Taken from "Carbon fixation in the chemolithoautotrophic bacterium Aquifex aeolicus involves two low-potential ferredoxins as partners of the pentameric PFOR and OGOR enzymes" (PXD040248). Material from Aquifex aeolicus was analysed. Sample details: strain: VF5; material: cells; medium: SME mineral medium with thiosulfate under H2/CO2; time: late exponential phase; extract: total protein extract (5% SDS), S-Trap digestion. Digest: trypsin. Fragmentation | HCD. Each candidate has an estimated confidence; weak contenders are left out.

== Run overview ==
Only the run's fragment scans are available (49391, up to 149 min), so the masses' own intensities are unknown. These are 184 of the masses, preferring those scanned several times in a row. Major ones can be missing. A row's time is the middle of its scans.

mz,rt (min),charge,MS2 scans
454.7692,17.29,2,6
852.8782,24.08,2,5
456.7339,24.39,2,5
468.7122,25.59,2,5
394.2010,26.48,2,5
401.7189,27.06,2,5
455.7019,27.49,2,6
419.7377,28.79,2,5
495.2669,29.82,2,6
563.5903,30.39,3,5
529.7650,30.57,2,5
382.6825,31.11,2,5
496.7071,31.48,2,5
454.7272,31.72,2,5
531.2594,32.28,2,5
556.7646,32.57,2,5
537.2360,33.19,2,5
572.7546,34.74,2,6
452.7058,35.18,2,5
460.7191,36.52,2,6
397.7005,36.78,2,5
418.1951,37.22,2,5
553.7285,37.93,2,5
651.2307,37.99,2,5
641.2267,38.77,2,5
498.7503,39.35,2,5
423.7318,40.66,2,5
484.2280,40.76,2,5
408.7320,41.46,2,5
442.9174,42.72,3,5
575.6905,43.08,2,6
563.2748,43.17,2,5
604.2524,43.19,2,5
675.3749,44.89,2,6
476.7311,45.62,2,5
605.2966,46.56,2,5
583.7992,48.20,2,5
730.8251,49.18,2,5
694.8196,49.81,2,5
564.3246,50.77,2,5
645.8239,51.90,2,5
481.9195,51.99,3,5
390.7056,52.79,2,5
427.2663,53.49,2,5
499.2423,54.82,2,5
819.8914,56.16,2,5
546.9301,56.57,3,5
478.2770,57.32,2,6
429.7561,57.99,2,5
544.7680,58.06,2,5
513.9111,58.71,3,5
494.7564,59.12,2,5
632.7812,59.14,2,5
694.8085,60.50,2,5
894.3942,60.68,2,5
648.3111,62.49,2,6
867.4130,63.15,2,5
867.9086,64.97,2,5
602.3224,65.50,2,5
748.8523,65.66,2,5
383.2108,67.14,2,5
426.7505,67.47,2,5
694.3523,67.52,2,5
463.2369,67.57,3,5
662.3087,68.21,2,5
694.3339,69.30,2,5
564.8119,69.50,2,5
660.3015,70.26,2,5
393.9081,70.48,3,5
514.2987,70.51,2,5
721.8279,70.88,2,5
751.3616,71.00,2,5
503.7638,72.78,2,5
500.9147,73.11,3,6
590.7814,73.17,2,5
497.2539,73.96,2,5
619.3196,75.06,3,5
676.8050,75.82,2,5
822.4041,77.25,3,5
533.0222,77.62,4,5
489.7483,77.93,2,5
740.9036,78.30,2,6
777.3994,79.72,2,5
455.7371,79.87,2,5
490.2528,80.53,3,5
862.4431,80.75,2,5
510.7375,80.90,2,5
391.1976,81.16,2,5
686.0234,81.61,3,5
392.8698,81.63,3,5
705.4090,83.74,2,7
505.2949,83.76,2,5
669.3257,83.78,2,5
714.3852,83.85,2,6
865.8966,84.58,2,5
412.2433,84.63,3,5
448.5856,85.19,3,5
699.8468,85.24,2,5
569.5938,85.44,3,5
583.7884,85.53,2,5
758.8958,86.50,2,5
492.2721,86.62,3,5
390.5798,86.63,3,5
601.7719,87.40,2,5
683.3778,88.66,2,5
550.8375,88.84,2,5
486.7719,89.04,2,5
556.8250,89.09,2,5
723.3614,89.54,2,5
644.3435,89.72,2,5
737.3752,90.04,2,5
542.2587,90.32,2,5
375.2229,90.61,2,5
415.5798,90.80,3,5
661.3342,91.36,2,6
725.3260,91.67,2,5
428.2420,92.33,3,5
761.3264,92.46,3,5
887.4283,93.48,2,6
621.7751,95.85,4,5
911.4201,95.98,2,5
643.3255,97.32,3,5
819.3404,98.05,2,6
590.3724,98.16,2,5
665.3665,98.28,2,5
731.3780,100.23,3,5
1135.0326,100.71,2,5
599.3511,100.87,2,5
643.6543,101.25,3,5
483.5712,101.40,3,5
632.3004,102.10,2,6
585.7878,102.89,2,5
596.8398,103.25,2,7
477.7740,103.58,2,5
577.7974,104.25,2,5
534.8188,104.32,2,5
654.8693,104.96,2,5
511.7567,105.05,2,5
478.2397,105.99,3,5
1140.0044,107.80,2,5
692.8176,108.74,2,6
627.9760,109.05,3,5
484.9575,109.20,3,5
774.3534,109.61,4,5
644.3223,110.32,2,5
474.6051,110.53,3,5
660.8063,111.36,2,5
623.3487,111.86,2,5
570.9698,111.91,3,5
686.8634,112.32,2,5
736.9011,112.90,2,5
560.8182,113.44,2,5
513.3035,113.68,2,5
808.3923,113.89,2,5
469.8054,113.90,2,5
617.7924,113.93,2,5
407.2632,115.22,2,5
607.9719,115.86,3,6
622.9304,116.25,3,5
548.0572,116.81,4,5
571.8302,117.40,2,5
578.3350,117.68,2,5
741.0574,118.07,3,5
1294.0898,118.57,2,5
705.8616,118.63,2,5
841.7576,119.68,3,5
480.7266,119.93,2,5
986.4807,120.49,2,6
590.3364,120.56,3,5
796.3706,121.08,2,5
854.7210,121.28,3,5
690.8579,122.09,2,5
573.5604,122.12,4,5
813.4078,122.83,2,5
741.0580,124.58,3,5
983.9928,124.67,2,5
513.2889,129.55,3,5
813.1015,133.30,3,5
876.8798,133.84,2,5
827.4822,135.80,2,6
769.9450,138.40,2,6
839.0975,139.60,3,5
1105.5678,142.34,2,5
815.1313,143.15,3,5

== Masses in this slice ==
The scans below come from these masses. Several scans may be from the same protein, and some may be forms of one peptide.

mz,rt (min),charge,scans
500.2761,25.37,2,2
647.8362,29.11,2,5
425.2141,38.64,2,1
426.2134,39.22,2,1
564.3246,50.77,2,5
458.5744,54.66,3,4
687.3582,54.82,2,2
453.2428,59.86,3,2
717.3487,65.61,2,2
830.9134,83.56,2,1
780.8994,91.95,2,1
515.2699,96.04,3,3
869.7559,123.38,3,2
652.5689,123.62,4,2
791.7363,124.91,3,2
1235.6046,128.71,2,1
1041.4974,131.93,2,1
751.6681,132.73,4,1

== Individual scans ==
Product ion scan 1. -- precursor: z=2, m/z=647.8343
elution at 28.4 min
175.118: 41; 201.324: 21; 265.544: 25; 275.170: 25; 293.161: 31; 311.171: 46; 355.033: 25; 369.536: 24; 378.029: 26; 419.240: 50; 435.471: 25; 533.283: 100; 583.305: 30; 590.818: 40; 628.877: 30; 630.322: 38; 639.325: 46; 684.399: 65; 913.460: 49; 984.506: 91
Suggested sequence: unidentified

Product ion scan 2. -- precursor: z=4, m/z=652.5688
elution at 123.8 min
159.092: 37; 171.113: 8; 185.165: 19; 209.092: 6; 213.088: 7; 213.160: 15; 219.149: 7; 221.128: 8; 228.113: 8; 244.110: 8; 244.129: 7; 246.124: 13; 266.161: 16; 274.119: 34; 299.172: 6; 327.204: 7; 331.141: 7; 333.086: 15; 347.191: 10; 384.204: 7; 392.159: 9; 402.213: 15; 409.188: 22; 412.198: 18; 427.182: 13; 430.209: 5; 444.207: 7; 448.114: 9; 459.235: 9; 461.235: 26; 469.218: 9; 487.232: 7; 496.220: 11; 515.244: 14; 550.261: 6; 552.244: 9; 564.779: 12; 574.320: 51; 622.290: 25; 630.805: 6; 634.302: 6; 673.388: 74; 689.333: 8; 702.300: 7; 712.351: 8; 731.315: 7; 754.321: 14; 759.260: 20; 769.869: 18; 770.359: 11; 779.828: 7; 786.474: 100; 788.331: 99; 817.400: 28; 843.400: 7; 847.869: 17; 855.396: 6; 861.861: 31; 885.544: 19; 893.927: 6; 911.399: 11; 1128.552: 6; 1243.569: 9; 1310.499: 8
Suggested sequence: HKPYYQPDVDC[Carbamidomethyl]GDFVIVINAEK (confidence 0.99)
Protein: Large ribosomal subunit protein uL13 (rplM, O67722)
What each peak is:
* 786.474 = y7
* 788.331 = b13++
* 673.388 = y6
* 574.320 = y5
* 861.861 = b14++
* 817.400 = b6
* 461.235 = y4
* 622.290 = b10++
* 185.165 = int VI-CO
* 885.544 = y8
* 266.161 = b2
* 213.160 = int VI
* 333.086 = int DC[Carbamidomethyl]G
* 515.244 = b8++
* 427.182 = int PDVD
* 564.779 = b9++
* 911.399 = b15++
* 347.191 = y3
* 552.244 = int PYYQ
* 448.114 = int DC[Carbamidomethyl]GD
* 1243.569 = b10
* 689.333 = b5
* 213.088 = int PD
* 327.204 = int VIN
* 702.300 = b11++
* 779.828 = b13-NH3++
* 444.207 = y4-NH3
* 1128.552 = b9
* 299.172 = int INA

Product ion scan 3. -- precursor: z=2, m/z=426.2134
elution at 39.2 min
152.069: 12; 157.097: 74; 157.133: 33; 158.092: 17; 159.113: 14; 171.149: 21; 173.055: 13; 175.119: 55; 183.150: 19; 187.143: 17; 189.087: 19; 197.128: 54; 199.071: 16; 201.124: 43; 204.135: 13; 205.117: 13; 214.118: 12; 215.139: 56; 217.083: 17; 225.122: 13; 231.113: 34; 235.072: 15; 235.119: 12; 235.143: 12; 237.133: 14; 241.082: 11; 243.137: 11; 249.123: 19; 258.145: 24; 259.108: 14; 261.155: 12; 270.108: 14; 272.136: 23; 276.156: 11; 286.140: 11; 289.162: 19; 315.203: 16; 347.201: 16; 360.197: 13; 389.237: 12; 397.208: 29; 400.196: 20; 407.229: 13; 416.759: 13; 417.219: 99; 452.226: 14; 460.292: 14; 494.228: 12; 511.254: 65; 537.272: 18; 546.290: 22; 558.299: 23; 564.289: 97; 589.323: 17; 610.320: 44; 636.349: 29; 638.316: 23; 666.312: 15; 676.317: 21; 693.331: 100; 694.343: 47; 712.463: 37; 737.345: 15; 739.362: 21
Suggested sequence: GVEFGANR selected as M+2 (confidence 0.90)
Protein: Biotin synthase (bioB, O67104)
What each peak is:
* 693.331 = y6
* 417.219 = y4
* 564.289 = y5
* 157.097 = b2
* 175.119 = y1
* 258.145 = a3
* 272.136 = y2-NH3
* 400.196 = y4-NH3
* 289.162 = y2
* 158.092 = y1-NH3
* 360.197 = y3
* 286.140 = b3

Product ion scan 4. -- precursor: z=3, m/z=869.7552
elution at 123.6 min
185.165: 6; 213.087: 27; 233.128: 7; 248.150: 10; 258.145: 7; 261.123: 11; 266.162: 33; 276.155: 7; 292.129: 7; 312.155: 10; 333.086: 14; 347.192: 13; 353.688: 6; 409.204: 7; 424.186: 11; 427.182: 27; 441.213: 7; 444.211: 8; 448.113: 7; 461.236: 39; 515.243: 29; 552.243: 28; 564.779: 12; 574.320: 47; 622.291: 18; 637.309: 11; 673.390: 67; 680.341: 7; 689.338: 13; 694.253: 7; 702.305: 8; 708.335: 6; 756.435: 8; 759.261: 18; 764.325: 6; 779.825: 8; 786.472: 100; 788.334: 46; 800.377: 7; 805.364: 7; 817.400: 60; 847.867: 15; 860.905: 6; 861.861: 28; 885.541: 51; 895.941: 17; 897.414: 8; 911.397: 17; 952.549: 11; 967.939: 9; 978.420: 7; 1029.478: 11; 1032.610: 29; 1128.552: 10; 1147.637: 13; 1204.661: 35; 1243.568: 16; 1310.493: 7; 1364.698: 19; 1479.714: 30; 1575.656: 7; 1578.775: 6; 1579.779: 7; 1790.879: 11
Same neutral mass as scan 2, in a different charge state and at about the same time. The peaks in common include that scan's b14++, b15++, y3, y4, y5, y6, y7 and y8.
Suggested sequence: HKPYYQPDVDC[Carbamidomethyl]GDFVIVINAEK (confidence 0.99)
Protein: Large ribosomal subunit protein uL13 (rplM, O67722)
What each peak is:
* 786.472 = y7
* 673.390 = y6
* 817.400 = b6
* 885.541 = y8
* 574.320 = y5
* 788.334 = b13++
* 461.236 = y4
* 1204.661 = y11
* 266.162 = b2
* 1479.714 = y13
* 1032.610 = y9
* 515.243 = b8++
* 861.861 = b14++
* 552.243 = int PYYQ
* 427.182 = int PDVD
* 213.087 = int PD
* 1364.698 = y12
* 622.291 = b10++
* 911.397 = b15++
* 895.941 = y16++
* 1243.568 = b10
* 333.086 = int DC[Carbamidomethyl]G
* 347.192 = y3
* 689.338 = b5
* 1147.637 = y10
* 564.779 = b9++
* 261.123 = int PY
* 1029.478 = b8
* 1790.879 = y16
* 424.186 = int PYY
* 1128.552 = b9
* 312.155 = int PDV
* 248.150 = b2-H2O
* 967.939 = b16++
* 702.305 = b11++
* 444.211 = y4-NH3
* 779.825 = b13-NH3++
* 1575.656 = b13
* 800.377 = b6-NH3
* 409.204 = b6++
* 292.129 = int YQ
* 276.155 = y2
* 448.113 = int DC[Carbamidomethyl]GD
* 1579.779 = y14 isotope
* 258.145 = y2-H2O
* 233.128 = int PY-CO
* 764.325 = int PYYQPD
* 1578.775 = y14

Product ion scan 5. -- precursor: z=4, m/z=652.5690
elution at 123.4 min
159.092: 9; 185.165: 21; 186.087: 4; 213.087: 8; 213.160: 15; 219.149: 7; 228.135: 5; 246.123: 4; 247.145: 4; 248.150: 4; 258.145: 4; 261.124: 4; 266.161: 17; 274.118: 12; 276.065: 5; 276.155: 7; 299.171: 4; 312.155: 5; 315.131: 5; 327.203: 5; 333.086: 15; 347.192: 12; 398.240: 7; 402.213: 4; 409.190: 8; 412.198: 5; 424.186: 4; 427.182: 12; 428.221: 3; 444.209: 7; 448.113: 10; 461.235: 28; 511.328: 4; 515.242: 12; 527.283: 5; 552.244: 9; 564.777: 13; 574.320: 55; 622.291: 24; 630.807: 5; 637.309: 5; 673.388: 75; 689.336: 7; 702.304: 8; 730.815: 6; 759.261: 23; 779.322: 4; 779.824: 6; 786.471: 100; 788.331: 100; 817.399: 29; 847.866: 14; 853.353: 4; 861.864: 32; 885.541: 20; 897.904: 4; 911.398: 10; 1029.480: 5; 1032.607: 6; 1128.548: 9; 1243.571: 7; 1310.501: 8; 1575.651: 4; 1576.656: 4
The same precursor as scan 2 and at about the same time. The peaks in common include that scan's b14++, b15++, y3, y4, y5, y6, y7 and y8.
Suggested sequence: HKPYYQPDVDC[Carbamidomethyl]GDFVIVINAEK (confidence 0.99)
Protein: Large ribosomal subunit protein uL13 (rplM, O67722)
What each peak is:
* 786.471 = y7
* 788.331 = b13++
* 673.388 = y6
* 574.320 = y5
* 861.864 = b14++
* 817.399 = b6
* 461.235 = y4
* 622.291 = b10++
* 185.165 = int VI-CO
* 885.541 = y8
* 266.161 = b2
* 333.086 = int DC[Carbamidomethyl]G
* 213.160 = int VI
* 564.777 = b9++
* 427.182 = int PDVD
* 515.242 = b8++
* 347.192 = y3
* 448.113 = int DC[Carbamidomethyl]GD
* 911.398 = b15++
* 552.244 = int PYYQ
* 1128.548 = b9
* 702.304 = b11++
* 213.087 = int PD
* 444.209 = y4-NH3
* 398.240 = int VINA
* 219.149 = int FV-CO
* 689.336 = b5
* 1243.571 = b10
* 276.155 = y2
* 730.815 = b12++
* 779.824 = b13-NH3++
* 1032.607 = y9
* 228.135 = int IN
* 327.203 = int VIN
* 1029.480 = b8
* 276.065 = int DC[Carbamidomethyl]
* 315.131 = int NAE
* 312.155 = int PDV
* 248.150 = b2-H2O
* 299.171 = int INA
* 261.124 = int PY
* 853.353 = b14-NH3++
* 1576.656 = b13 isotope
* 258.145 = y2-H2O
* 186.087 = int NA
* 1575.651 = b13
* 424.186 = int PYY
* 247.145 = int FV
* 779.322 = b13-H2O++

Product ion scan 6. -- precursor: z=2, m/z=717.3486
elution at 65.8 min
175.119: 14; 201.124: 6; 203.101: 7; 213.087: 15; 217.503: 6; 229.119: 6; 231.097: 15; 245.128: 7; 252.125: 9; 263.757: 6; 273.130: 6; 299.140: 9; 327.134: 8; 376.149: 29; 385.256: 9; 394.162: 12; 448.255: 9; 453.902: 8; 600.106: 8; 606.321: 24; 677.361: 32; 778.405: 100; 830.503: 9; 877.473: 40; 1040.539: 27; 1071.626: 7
Suggested sequence: ETYYVTAGTATTR (confidence 0.99)
Protein: Calcineurin-like phosphoesterase domain-containing protein (aq_684, O66909)
What each peak is:
* 778.405 = y8
* 877.473 = y9
* 677.361 = y7
* 376.149 = b3-H2O
* 1040.539 = y10
* 606.321 = y6
* 213.087 = b2-H2O
* 231.097 = b2
* 175.119 = y1
* 394.162 = b3
* 448.255 = y4
* 299.140 = int YY-CO
* 327.134 = int YY
* 203.101 = a2
* 201.124 = int VT

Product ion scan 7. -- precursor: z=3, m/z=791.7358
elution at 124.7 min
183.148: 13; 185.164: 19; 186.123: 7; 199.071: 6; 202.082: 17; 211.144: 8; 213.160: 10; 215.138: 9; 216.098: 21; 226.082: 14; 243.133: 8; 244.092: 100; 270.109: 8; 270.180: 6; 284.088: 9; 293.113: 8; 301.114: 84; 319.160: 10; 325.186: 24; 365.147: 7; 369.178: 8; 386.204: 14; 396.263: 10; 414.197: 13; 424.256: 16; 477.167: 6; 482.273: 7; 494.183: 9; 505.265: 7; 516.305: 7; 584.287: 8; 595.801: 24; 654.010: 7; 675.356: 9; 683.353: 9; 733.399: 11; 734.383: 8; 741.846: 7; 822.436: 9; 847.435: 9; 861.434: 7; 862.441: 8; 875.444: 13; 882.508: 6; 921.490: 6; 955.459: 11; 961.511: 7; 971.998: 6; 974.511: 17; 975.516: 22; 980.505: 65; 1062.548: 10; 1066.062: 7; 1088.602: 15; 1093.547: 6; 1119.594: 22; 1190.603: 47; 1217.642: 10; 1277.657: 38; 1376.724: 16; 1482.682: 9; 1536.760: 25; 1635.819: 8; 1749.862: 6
Suggested sequence: NEGLPINVC[Carbamidomethyl]VSAGTLDEESLKK (confidence 0.99)
Protein: Biotin synthase (bioB, O67104)
What each peak is:
* 244.092 = b2
* 301.114 = b3
* 980.505 = y18++
* 1277.657 = y12
* 1536.760 = y14
* 325.186 = int PIN
* 1119.594 = y10
* 216.098 = a2
* 1376.724 = y13
* 424.256 = int PINV
* 226.082 = b2-H2O
* 386.204 = a4
* 183.148 = int LP-CO
* 875.444 = y16++
* 414.197 = b4
* 733.399 = y6
* 284.088 = b3-NH3
* 215.138 = int TL
* 683.353 = int PINVC[Carbamidomethyl]V
* 584.287 = int PINVC[Carbamidomethyl]
* 1635.819 = y15
* 211.144 = int LP
* 961.511 = y8
* 1749.862 = y16
* 971.998 = y18-NH3++
Apparently also in the isolation window: SNYEILQDISVDGK [z=2] - b2 202.082, y3 319.160, b3 365.147, y8 861.434, y9 974.511

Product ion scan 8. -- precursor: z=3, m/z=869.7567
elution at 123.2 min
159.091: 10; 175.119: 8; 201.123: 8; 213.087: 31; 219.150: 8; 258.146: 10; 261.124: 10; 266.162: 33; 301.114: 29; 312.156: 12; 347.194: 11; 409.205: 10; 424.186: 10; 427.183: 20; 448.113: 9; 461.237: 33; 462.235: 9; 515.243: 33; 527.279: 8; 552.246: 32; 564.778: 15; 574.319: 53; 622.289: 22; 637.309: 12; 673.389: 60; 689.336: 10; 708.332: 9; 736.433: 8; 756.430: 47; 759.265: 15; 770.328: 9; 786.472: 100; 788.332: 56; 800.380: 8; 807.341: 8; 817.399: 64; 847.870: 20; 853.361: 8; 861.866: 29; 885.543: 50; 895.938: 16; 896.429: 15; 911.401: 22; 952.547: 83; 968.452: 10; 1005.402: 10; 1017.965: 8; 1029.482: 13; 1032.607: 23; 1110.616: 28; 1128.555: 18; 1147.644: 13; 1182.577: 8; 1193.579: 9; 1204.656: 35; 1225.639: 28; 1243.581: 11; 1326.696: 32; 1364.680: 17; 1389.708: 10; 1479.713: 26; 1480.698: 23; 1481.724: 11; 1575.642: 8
The same neutral mass as scan 5, at another charge and at about the same time. The peaks in common include that scan's b15++, y3, y4, y5, y6, y7, y8 and y9.
Suggested sequence: HKPYYQPDVDC[Carbamidomethyl]GDFVIVINAEK (confidence 0.99)
Protein: Large ribosomal subunit protein uL13 (rplM, O67722)
What each peak is:
* 786.472 = y7
* 817.399 = b6
* 673.389 = y6
* 788.332 = b13++
* 574.319 = y5
* 885.543 = y8
* 1204.656 = y11
* 461.237 = y4
* 515.243 = b8++
* 266.162 = b2
* 552.246 = int PYYQ
* 213.087 = int PD
* 861.866 = b14++
* 1479.713 = y13
* 1032.607 = y9
* 622.289 = b10++
* 911.401 = b15++
* 427.183 = int PDVD
* 1128.555 = b9
* 1364.680 = y12
* 895.938 = y16++
* 564.778 = b9++
* 1147.644 = y10
* 1029.482 = b8
* 312.156 = int PDV
* 347.194 = y3
* 1243.581 = b10
* 261.124 = int PY
* 689.336 = b5
* 424.186 = int PYY
* 258.146 = y2-H2O
* 409.205 = b6++
* 448.113 = int DC[Carbamidomethyl]GD
* 1575.642 = b13
* 853.361 = b14-NH3++
* 800.380 = b6-NH3

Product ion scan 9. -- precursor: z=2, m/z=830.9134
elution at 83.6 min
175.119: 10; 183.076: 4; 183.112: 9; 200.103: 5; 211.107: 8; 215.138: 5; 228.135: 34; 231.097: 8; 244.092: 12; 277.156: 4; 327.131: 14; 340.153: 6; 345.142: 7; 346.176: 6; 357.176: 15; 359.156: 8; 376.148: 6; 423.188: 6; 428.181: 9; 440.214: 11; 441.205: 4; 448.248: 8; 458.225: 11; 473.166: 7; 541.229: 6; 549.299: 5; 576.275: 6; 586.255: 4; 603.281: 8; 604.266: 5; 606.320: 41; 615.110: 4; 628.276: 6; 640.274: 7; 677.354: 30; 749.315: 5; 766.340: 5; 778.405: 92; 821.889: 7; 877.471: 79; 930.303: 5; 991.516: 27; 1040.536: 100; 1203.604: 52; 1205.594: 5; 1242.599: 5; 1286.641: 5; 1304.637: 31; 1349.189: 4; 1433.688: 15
Against scan 6, the neutral mass is about 227.13 Da heavier. Recurring here: scan 6's y1, y4, y6, y7, y8, y9 and y10. Moved by the same mass: scan 6's b2 to 458.225 (b4 here).
Suggested sequence: LNETYYVTAGTATTR (confidence 0.99)
Protein: Calcineurin-like phosphoesterase domain-containing protein (aq_684, O66909)
What each peak is:
* 1040.536 = y10
* 778.405 = y8
* 877.471 = y9
* 1203.604 = y11
* 606.320 = y6
* 228.135 = b2
* 1304.637 = y12
* 677.354 = y7
* 1433.688 = y13
* 357.176 = b3
* 327.131 = int YY
* 244.092 = int NE
* 458.225 = b4
* 440.214 = b4-H2O
* 175.119 = y1
* 428.181 = int TYY
* 603.281 = b5-H2O
* 211.107 = b2-NH3
* 231.097 = int ET
* 448.248 = y4
* 345.142 = int NET
* 340.153 = b3-NH3
* 766.340 = b6-H2O
* 549.299 = y5
* 1286.641 = y12-H2O
* 604.266 = b5-NH3

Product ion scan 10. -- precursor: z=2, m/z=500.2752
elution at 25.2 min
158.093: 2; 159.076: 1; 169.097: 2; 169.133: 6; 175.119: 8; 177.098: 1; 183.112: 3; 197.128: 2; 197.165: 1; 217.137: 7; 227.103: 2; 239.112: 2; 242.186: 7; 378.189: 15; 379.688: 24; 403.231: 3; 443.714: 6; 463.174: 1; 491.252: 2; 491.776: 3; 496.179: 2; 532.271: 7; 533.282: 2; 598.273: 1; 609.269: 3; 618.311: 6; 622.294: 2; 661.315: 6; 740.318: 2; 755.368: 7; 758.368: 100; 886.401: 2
Suggested sequence: IKPEEVER (confidence 0.99)
Protein: Large ribosomal subunit protein uL13 (rplM, O67722)
What each peak is:
* 758.368 = y6
* 379.688 = y6++
* 175.119 = y1
* 532.271 = y4
* 242.186 = b2
* 661.315 = y5
* 403.231 = y3
* 158.093 = y1-NH3
* 227.103 = int PE

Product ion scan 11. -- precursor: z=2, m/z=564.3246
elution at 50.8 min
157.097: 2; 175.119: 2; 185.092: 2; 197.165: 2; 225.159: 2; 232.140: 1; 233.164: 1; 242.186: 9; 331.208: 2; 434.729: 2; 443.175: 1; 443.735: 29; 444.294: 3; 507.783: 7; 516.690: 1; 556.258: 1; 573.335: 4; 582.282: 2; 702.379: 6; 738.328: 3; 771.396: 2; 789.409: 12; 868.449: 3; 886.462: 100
Compared with scan 10, this peptide measures about 128.10 Da heavier. Shared peaks include scan 10's b2. Shifted by that mass, divided by the ion's charge: that scan's y5 to 789.409 (y6 here), y6 to 886.462 (y7 here), y6++ to 443.735 (y7++ here).
Suggested sequence: IKPEEVERK (confidence 0.90)
Protein: Large ribosomal subunit protein uL13 (rplM, O67722)
What each peak is:
* 886.462 = y7
* 443.735 = y7++
* 789.409 = y6
* 242.186 = b2
* 507.783 = y8++
* 868.449 = y7-H2O
* 225.159 = b2-NH3
* 434.729 = y7-H2O++
* 771.396 = y6-H2O

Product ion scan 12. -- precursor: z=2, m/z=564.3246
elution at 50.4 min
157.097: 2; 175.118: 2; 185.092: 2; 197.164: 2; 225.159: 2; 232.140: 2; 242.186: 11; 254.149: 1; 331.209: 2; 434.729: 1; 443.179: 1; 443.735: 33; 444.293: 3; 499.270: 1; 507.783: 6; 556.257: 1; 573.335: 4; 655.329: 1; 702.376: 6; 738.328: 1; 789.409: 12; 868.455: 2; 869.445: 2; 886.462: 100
Same precursor as scan 11 and at about the same time. The peaks in common include scan 11's b2, y6, y7, y7++ and y8++.
Suggested sequence: IKPEEVERK (confidence 0.85)
Protein: Large ribosomal subunit protein uL13 (rplM, O67722)
What each peak is:
* 886.462 = y7
* 443.735 = y7++
* 789.409 = y6
* 242.186 = b2
* 507.783 = y8++
* 225.159 = b2-NH3
* 868.455 = y7-H2O
* 434.729 = y7-H2O++
* 499.270 = y8-NH3++

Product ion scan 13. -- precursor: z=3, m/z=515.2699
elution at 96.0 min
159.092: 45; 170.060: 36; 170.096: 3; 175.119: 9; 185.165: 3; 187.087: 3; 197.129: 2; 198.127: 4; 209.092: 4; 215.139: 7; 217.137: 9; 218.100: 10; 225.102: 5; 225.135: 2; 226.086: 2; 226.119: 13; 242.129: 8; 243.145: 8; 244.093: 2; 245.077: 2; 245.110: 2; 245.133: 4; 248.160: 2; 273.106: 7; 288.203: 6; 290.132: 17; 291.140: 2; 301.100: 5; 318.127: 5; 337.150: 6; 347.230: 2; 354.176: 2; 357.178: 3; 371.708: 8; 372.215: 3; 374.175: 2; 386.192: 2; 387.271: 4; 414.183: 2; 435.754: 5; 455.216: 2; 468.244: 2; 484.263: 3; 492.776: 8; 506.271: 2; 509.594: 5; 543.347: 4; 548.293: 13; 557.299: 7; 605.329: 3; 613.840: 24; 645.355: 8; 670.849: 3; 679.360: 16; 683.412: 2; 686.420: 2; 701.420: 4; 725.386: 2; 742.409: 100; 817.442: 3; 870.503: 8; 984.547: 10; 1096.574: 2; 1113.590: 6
Suggested sequence: WMLENKPEEVIR (confidence 0.99)
Protein: Large ribosomal subunit protein uL13 (rplM, O67722)
What each peak is:
* 742.409 = y6
* 159.092 = immonium W
* 613.840 = y10++
* 290.132 = a2
* 679.360 = y11++
* 548.293 = y9-H2O++
* 984.547 = y8
* 217.137 = int ML-CO
* 175.119 = y1
* 371.708 = y6++
* 243.145 = int NK
* 492.776 = y8++
* 870.503 = y7
* 645.355 = y5
* 557.299 = y9++
* 1113.590 = y9
* 288.203 = y2
* 318.127 = b2
* 435.754 = y7++
* 509.594 = parent-NH3+++
* 387.271 = y3
* 245.133 = int ML
* 670.849 = y11-NH3++
* 484.263 = y8-NH3++
* 605.329 = y10-NH3++
* 357.178 = int LEN
* 244.093 = int EN
* 725.386 = y6-NH3
* 374.175 = int MLE
* 455.216 = int PEEV

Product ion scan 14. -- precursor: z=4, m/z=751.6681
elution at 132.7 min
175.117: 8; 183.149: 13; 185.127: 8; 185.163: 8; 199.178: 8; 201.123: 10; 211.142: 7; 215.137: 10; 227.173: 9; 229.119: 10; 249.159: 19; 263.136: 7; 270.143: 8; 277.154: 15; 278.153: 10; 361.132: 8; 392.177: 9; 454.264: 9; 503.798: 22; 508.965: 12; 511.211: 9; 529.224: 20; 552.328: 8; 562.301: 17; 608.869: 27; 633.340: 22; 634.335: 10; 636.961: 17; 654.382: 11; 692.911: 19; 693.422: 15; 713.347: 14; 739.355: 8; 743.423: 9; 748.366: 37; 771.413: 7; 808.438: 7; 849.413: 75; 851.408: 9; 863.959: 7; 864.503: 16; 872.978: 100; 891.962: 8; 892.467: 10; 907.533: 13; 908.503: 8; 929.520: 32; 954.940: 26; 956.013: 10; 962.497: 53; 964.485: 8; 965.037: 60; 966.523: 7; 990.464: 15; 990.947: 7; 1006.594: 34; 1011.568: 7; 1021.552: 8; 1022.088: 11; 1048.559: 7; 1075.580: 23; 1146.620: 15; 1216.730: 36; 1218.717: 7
Suggested sequence: IVALHHHVVPIPATGSDLAILTDAGNLMK (confidence 0.99)
Protein: Calcineurin-like phosphoesterase domain-containing protein (aq_684, O66909)
What each peak is:
* 872.978 = b17++
* 849.413 = y8
* 965.037 = b19++
* 962.497 = y9
* 748.366 = y7
* 1216.730 = b11
* 1006.594 = b9
* 929.520 = b18++
* 608.869 = b11++
* 1075.580 = y10
* 633.340 = y6
* 503.798 = b9++
* 529.224 = int PATGSD
* 692.911 = b13++
* 562.301 = y5
* 1146.620 = y11
* 907.533 = b8
* 183.149 = int PI-CO
* 278.153 = y2
* 201.123 = int DL-CO
* 229.119 = int DL
* 215.137 = int LT
* 227.173 = int IL
* 454.264 = b8++
* 185.127 = int AL
* 361.132 = int TGSD
* 552.328 = b10++
* 199.178 = int IL-CO
* 270.143 = int PAT
* 185.163 = a2
* 211.142 = int PI

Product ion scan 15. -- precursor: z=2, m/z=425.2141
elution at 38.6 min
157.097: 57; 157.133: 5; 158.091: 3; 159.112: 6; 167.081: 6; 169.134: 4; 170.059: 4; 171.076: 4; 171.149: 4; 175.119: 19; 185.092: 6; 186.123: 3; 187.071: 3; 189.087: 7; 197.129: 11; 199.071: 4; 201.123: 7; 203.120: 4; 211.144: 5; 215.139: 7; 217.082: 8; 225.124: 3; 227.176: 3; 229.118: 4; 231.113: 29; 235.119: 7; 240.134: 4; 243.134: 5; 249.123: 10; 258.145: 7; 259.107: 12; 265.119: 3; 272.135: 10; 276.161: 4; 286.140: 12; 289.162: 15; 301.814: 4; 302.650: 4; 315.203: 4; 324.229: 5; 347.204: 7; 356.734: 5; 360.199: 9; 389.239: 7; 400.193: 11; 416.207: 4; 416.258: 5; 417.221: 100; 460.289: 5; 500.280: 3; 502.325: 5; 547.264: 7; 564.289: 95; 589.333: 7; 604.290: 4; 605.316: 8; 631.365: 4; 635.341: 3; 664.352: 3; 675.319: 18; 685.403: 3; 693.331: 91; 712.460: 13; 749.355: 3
Suggested sequence: GVEFGANR (confidence 0.99)
Protein: Biotin synthase (bioB, O67104)
What each peak is:
* 417.221 = y4
* 564.289 = y5
* 693.331 = y6
* 157.097 = b2
* 175.119 = y1
* 289.162 = y2
* 286.140 = b3
* 400.193 = y4-NH3
* 272.135 = y2-NH3
* 360.199 = y3
* 547.264 = y5-NH3
* 201.123 = int VE-CO
* 258.145 = a3
* 229.118 = int VE
* 416.207 = parent-H2O++
* 158.091 = y1-NH3

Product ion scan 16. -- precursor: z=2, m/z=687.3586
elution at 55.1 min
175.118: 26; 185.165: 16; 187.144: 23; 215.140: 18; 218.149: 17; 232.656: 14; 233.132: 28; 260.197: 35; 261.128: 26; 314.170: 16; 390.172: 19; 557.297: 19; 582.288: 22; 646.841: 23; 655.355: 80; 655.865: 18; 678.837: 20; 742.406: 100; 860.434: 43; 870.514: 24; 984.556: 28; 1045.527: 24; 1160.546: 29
Compared with scan 13, the neutral mass is about 170.09 Da lighter. Recurring here: scan 13's y1, y6, y7, y8 and y9++.
Suggested sequence: M[Oxidation]LENKPEEVIR (confidence 0.99)
Protein: Large ribosomal subunit protein uL13 (rplM, O67722)
What each peak is:
* 742.406 = y6
* 984.556 = y8
* 233.132 = a2
* 175.118 = y1
* 261.128 = b2
* 870.514 = y7
* 678.837 = parent-NH3++
* 390.172 = b3
* 557.297 = y9++

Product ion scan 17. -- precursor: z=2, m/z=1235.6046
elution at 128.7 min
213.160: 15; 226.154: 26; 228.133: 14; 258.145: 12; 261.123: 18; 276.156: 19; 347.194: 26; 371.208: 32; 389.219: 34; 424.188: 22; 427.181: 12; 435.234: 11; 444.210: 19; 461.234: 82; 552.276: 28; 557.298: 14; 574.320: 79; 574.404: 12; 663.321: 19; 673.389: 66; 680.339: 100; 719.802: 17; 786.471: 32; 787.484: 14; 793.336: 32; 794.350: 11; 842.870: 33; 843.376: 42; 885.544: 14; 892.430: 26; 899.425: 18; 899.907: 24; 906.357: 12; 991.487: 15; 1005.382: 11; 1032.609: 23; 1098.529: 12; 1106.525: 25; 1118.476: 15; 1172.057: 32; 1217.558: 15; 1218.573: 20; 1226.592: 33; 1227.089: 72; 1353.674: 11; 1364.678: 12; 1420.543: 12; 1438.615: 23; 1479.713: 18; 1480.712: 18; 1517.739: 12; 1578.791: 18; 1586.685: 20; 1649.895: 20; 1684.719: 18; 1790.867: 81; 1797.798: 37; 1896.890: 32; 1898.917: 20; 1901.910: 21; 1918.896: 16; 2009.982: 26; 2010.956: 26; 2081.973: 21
Against scan 4, the neutral mass is about 137.05 Da lighter. Recurring here: that scan's y6, y7, y8, y9, y12, y13, y14 and y16. Shifted by that mass: that scan's b5 to 552.276 (b4 here), b6 to 680.339 (b5 here), b8 to 892.430 (b7 here), b9 to 991.487 (b8 here), b10 to 1106.525 (b9 here).
Suggested sequence: KPYYQPDVDC[Carbamidomethyl]GDFVIVINAEK (confidence 0.99)
Protein: Large ribosomal subunit protein uL13 (rplM, O67722)
What each peak is:
* 680.339 = b5
* 461.234 = y4
* 1790.867 = y16
* 574.320 = y5
* 1227.089 = parent-NH3++
* 673.389 = y6
* 843.376 = b14++ isotope
* 1797.798 = b15
* 389.219 = b3
* 842.870 = b14++
* 1226.592 = parent-H2O++
* 793.336 = b13++
* 1896.890 = b16
* 786.471 = y7
* 371.208 = b3-H2O
* 552.276 = b4
* 892.430 = b7
* 226.154 = b2
* 347.194 = y3
* 2009.982 = b17
* 1106.525 = b9
* 1438.615 = b12
* 1032.609 = y9
* 424.188 = int PYY
* 2081.973 = y18
* 1901.910 = y17-NH3
* 663.321 = b5-NH3
* 444.210 = y4-NH3
* 276.156 = y2
* 899.425 = b15++
* 1480.712 = y13 isotope
* 1578.791 = y14
* 261.123 = int PY
* 1479.713 = y13
* 1684.719 = b14
* 719.802 = b12++
* 1918.896 = y17
* 991.487 = b8
* 213.160 = int VI
* 557.298 = y5-NH3
* 228.133 = int IN
* 885.544 = y8
* 1364.678 = y12
* 258.145 = y2-H2O
* 427.181 = int PDVD

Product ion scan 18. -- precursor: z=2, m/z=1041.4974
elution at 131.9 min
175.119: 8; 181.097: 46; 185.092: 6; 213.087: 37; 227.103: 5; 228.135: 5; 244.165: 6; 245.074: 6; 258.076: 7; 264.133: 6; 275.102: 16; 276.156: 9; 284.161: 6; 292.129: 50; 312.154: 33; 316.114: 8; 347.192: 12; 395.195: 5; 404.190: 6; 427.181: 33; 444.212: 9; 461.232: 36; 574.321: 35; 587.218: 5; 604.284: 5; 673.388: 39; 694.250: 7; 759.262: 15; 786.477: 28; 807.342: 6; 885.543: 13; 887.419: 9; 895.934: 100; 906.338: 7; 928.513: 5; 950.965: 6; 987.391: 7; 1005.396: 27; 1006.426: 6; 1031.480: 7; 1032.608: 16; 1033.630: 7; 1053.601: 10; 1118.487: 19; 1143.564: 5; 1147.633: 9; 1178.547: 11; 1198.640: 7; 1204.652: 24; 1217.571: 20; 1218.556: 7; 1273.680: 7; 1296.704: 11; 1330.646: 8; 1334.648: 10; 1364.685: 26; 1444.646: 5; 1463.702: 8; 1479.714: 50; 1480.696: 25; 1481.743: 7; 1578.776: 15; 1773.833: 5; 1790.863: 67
Against scan 17, this peptide measures about 388.21 Da lighter. Shared peaks include that scan's y6, y7, y8, y9, y12, y13, y14 and y16. Moved by the same mass: that scan's b5 to 292.129 (b2 here).
Suggested sequence: YQPDVDC[Carbamidomethyl]GDFVIVINAEK (confidence 0.99)
Protein: Large ribosomal subunit protein uL13 (rplM, O67722)
What each peak is:
* 895.934 = y16++
* 1790.863 = y16
* 292.129 = b2
* 1479.714 = y13
* 673.388 = y6
* 213.087 = int PD
* 461.232 = y4
* 574.321 = y5
* 312.154 = int PDV
* 427.181 = int PDVD
* 786.477 = y7
* 1364.685 = y12
* 1204.652 = y11
* 1032.608 = y9
* 275.102 = b2-NH3
* 1578.776 = y14
* 885.543 = y8
* 347.192 = y3
* 444.212 = y4-NH3
* 276.156 = y2
* 1147.633 = y10
* 887.419 = y16-NH3++
* 950.965 = y17-H2O++
* 264.133 = a2
* 185.092 = int PD-CO
* 1773.833 = y16-NH3
* 228.135 = int IN

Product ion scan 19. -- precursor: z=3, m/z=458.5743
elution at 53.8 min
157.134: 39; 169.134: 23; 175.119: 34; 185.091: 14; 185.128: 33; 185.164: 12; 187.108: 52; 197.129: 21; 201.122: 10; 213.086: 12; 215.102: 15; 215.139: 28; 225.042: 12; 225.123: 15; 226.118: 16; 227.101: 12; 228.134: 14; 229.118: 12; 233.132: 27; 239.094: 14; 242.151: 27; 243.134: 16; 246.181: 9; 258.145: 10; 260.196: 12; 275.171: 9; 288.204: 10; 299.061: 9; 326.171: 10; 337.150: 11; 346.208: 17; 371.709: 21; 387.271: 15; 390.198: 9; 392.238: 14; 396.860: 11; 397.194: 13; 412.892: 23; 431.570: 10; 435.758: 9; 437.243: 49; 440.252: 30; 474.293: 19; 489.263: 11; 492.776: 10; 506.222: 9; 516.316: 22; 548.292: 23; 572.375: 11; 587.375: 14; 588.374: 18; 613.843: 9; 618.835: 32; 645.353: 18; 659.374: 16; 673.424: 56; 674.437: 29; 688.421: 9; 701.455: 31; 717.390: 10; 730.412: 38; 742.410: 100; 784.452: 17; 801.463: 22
Relative to scan 13, the neutral mass is about 170.09 Da lighter. Recurring here: scan 13's y2, y3, y5, y6, y6++, y7++, y8++ and y10++.
Suggested sequence: M[Oxidation]LENKPEEVIR (confidence 0.99)
Protein: Large ribosomal subunit protein uL13 (rplM, O67722)
What each peak is:
* 742.410 = y6
* 437.243 = parent-CH4SO+++
* 175.119 = y1
* 233.132 = a2
* 548.292 = y9-H2O++
* 516.316 = y4
* 371.709 = y6++
* 197.129 = b2-CH4SO
* 645.353 = y5
* 387.271 = y3
* 326.171 = b3-CH4SO
* 288.204 = y2
* 492.776 = y8++
* 435.758 = y7++
* 613.843 = y10++

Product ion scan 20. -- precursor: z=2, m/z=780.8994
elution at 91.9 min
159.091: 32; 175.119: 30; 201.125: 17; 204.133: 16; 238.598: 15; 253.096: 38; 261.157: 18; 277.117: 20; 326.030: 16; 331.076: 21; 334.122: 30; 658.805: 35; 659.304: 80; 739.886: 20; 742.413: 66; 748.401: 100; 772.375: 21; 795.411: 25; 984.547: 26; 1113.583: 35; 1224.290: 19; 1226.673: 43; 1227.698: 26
Suggested sequence: WM[Oxidation]LENKPEEVIR selected as M+1 (confidence 0.90)
Protein: Large ribosomal subunit protein uL13 (rplM, O67722)
What each peak is:
* 748.401 = parent-CH4SO++
* 742.413 = y6
* 1226.673 = y10
* 1113.583 = y9
* 159.091 = immonium W
* 334.122 = b2
* 175.119 = y1
* 984.547 = y8

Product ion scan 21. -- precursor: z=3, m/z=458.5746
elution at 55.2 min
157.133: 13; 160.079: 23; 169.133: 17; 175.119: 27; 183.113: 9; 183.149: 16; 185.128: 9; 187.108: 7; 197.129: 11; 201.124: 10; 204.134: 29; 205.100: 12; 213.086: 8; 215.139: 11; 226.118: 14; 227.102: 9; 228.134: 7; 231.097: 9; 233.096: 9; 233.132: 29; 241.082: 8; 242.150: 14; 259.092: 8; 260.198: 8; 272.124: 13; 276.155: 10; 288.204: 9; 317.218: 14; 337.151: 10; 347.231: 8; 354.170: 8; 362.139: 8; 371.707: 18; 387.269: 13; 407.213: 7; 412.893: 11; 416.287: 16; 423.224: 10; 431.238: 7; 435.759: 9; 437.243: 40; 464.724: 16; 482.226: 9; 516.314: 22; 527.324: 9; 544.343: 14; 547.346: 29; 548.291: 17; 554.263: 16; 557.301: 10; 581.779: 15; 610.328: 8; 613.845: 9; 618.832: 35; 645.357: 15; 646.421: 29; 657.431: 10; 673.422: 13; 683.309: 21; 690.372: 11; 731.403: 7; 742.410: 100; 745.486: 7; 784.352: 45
The same neutral mass as scan 16, in a different charge state and at about the same time. Shared peaks include that scan's y1, y6 and y9++.
Suggested sequence: M[Oxidation]LENKPEEVIR (confidence 0.99)
Protein: Large ribosomal subunit protein uL13 (rplM, O67722)
What each peak is:
* 742.410 = y6
* 437.243 = parent-CH4SO+++
* 233.132 = a2
* 175.119 = y1
* 516.314 = y4
* 371.707 = y6++
* 548.291 = y9-H2O++
* 645.357 = y5
* 387.269 = y3
* 197.129 = b2-CH4SO
* 557.301 = y9++
* 288.204 = y2
* 613.845 = y10++
* 435.759 = y7++

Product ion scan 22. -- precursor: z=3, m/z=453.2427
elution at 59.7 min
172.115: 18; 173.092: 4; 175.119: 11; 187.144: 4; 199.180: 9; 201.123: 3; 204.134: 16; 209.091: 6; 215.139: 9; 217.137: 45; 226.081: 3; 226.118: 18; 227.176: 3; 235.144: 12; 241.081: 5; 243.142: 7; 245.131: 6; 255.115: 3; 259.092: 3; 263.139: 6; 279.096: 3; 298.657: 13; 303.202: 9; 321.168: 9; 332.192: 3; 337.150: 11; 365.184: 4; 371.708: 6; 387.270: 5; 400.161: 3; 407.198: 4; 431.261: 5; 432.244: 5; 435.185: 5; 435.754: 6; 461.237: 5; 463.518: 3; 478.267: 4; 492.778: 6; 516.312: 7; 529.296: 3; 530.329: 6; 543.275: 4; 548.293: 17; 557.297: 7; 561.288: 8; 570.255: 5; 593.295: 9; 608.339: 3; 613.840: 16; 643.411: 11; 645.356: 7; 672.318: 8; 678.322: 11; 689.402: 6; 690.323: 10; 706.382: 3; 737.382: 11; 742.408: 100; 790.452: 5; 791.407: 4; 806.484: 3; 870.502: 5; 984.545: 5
Compared with scan 19, this peptide measures about 15.99 Da lighter. Shared peaks include scan 19's y3, y4, y5, y6, y6++, y7++, y8++ and y10++.
Suggested sequence: MLENKPEEVIR (confidence 0.99)
Protein: Large ribosomal subunit protein uL13 (rplM, O67722)
What each peak is:
* 742.408 = y6
* 217.137 = a2
* 548.293 = y9-H2O++
* 613.840 = y10++
* 175.119 = y1
* 645.356 = y5
* 516.312 = y4
* 243.142 = int NK
* 557.297 = y9++
* 435.754 = y7++
* 245.131 = b2
* 492.778 = y8++
* 371.708 = y6++
* 984.545 = y8
* 387.270 = y3
* 241.081 = int EE-H2O
* 870.502 = y7
* 259.092 = int EE

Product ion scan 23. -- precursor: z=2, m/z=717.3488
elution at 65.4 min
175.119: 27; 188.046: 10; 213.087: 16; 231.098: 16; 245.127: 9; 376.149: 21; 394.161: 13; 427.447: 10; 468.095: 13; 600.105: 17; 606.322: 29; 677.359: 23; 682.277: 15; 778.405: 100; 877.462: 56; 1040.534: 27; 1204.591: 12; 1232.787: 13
The same precursor as scan 6 and at about the same time. Recurring here: that scan's b2, b3, y1, y6, y7, y8 and y10.
Suggested sequence: ETYYVTAGTATTR (confidence 0.99)
Protein: Calcineurin-like phosphoesterase domain-containing protein (aq_684, O66909)
What each peak is:
* 778.405 = y8
* 606.322 = y6
* 175.119 = y1
* 1040.534 = y10
* 677.359 = y7
* 376.149 = b3-H2O
* 231.098 = b2
* 213.087 = b2-H2O
* 394.161 = b3

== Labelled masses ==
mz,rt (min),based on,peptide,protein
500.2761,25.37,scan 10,IKPEEVER,rplM
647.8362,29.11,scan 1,unassigned,-
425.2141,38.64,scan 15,GVEFGANR,bioB
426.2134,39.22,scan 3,GVEFGANR selected as M+2,bioB
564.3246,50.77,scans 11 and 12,IKPEEVERK,rplM
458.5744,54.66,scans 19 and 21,M[Oxidation]LENKPEEVIR,rplM
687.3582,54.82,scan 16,M[Oxidation]LENKPEEVIR,rplM
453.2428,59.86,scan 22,MLENKPEEVIR,rplM
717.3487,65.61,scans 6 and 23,ETYYVTAGTATTR,Calcineurin-like phosphoesterase domain-containing protein (O66909)
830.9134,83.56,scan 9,LNETYYVTAGTATTR,Calcineurin-like phosphoesterase domain-containing protein (O66909)
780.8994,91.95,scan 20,WM[Oxidation]LENKPEEVIR selected as M+1,rplM
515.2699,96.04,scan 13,WMLENKPEEVIR,rplM
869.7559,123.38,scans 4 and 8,HKPYYQPDVDC[Carbamidomethyl]GDFVIVINAEK,rplM
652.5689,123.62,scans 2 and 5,HKPYYQPDVDC[Carbamidomethyl]GDFVIVINAEK,rplM
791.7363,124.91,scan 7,NEGLPINVC[Carbamidomethyl]VSAGTLDEESLKK,bioB
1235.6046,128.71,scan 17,KPYYQPDVDC[Carbamidomethyl]GDFVIVINAEK,rplM
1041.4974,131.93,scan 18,YQPDVDC[Carbamidomethyl]GDFVIVINAEK,rplM
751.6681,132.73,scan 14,IVALHHHVVPIPATGSDLAILTDAGNLMK,Calcineurin-like phosphoesterase domain-containing protein (O66909)

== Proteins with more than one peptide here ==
- Scans 2, 4, 5, 8, 10, 11, 12, 13, 16, 17, 18, 19, 20, 21 and 22: 7 peptides of Large ribosomal subunit protein uL13 (rplM, O67722). These scans cover residues 6-14, 40-61 and 91-102 of its 144 residues.
- Scans 3, 7 and 15: 2 peptides of Biotin synthase (bioB, O67104). These scans cover residues 105-112 and 139-160 of its 332 residues.
- Scans 6, 9, 14 and 23: 3 peptides of Calcineurin-like phosphoesterase domain-containing protein (aq_684, O66909). These scans cover residues 137-165 and 188-202 of its 249 residues.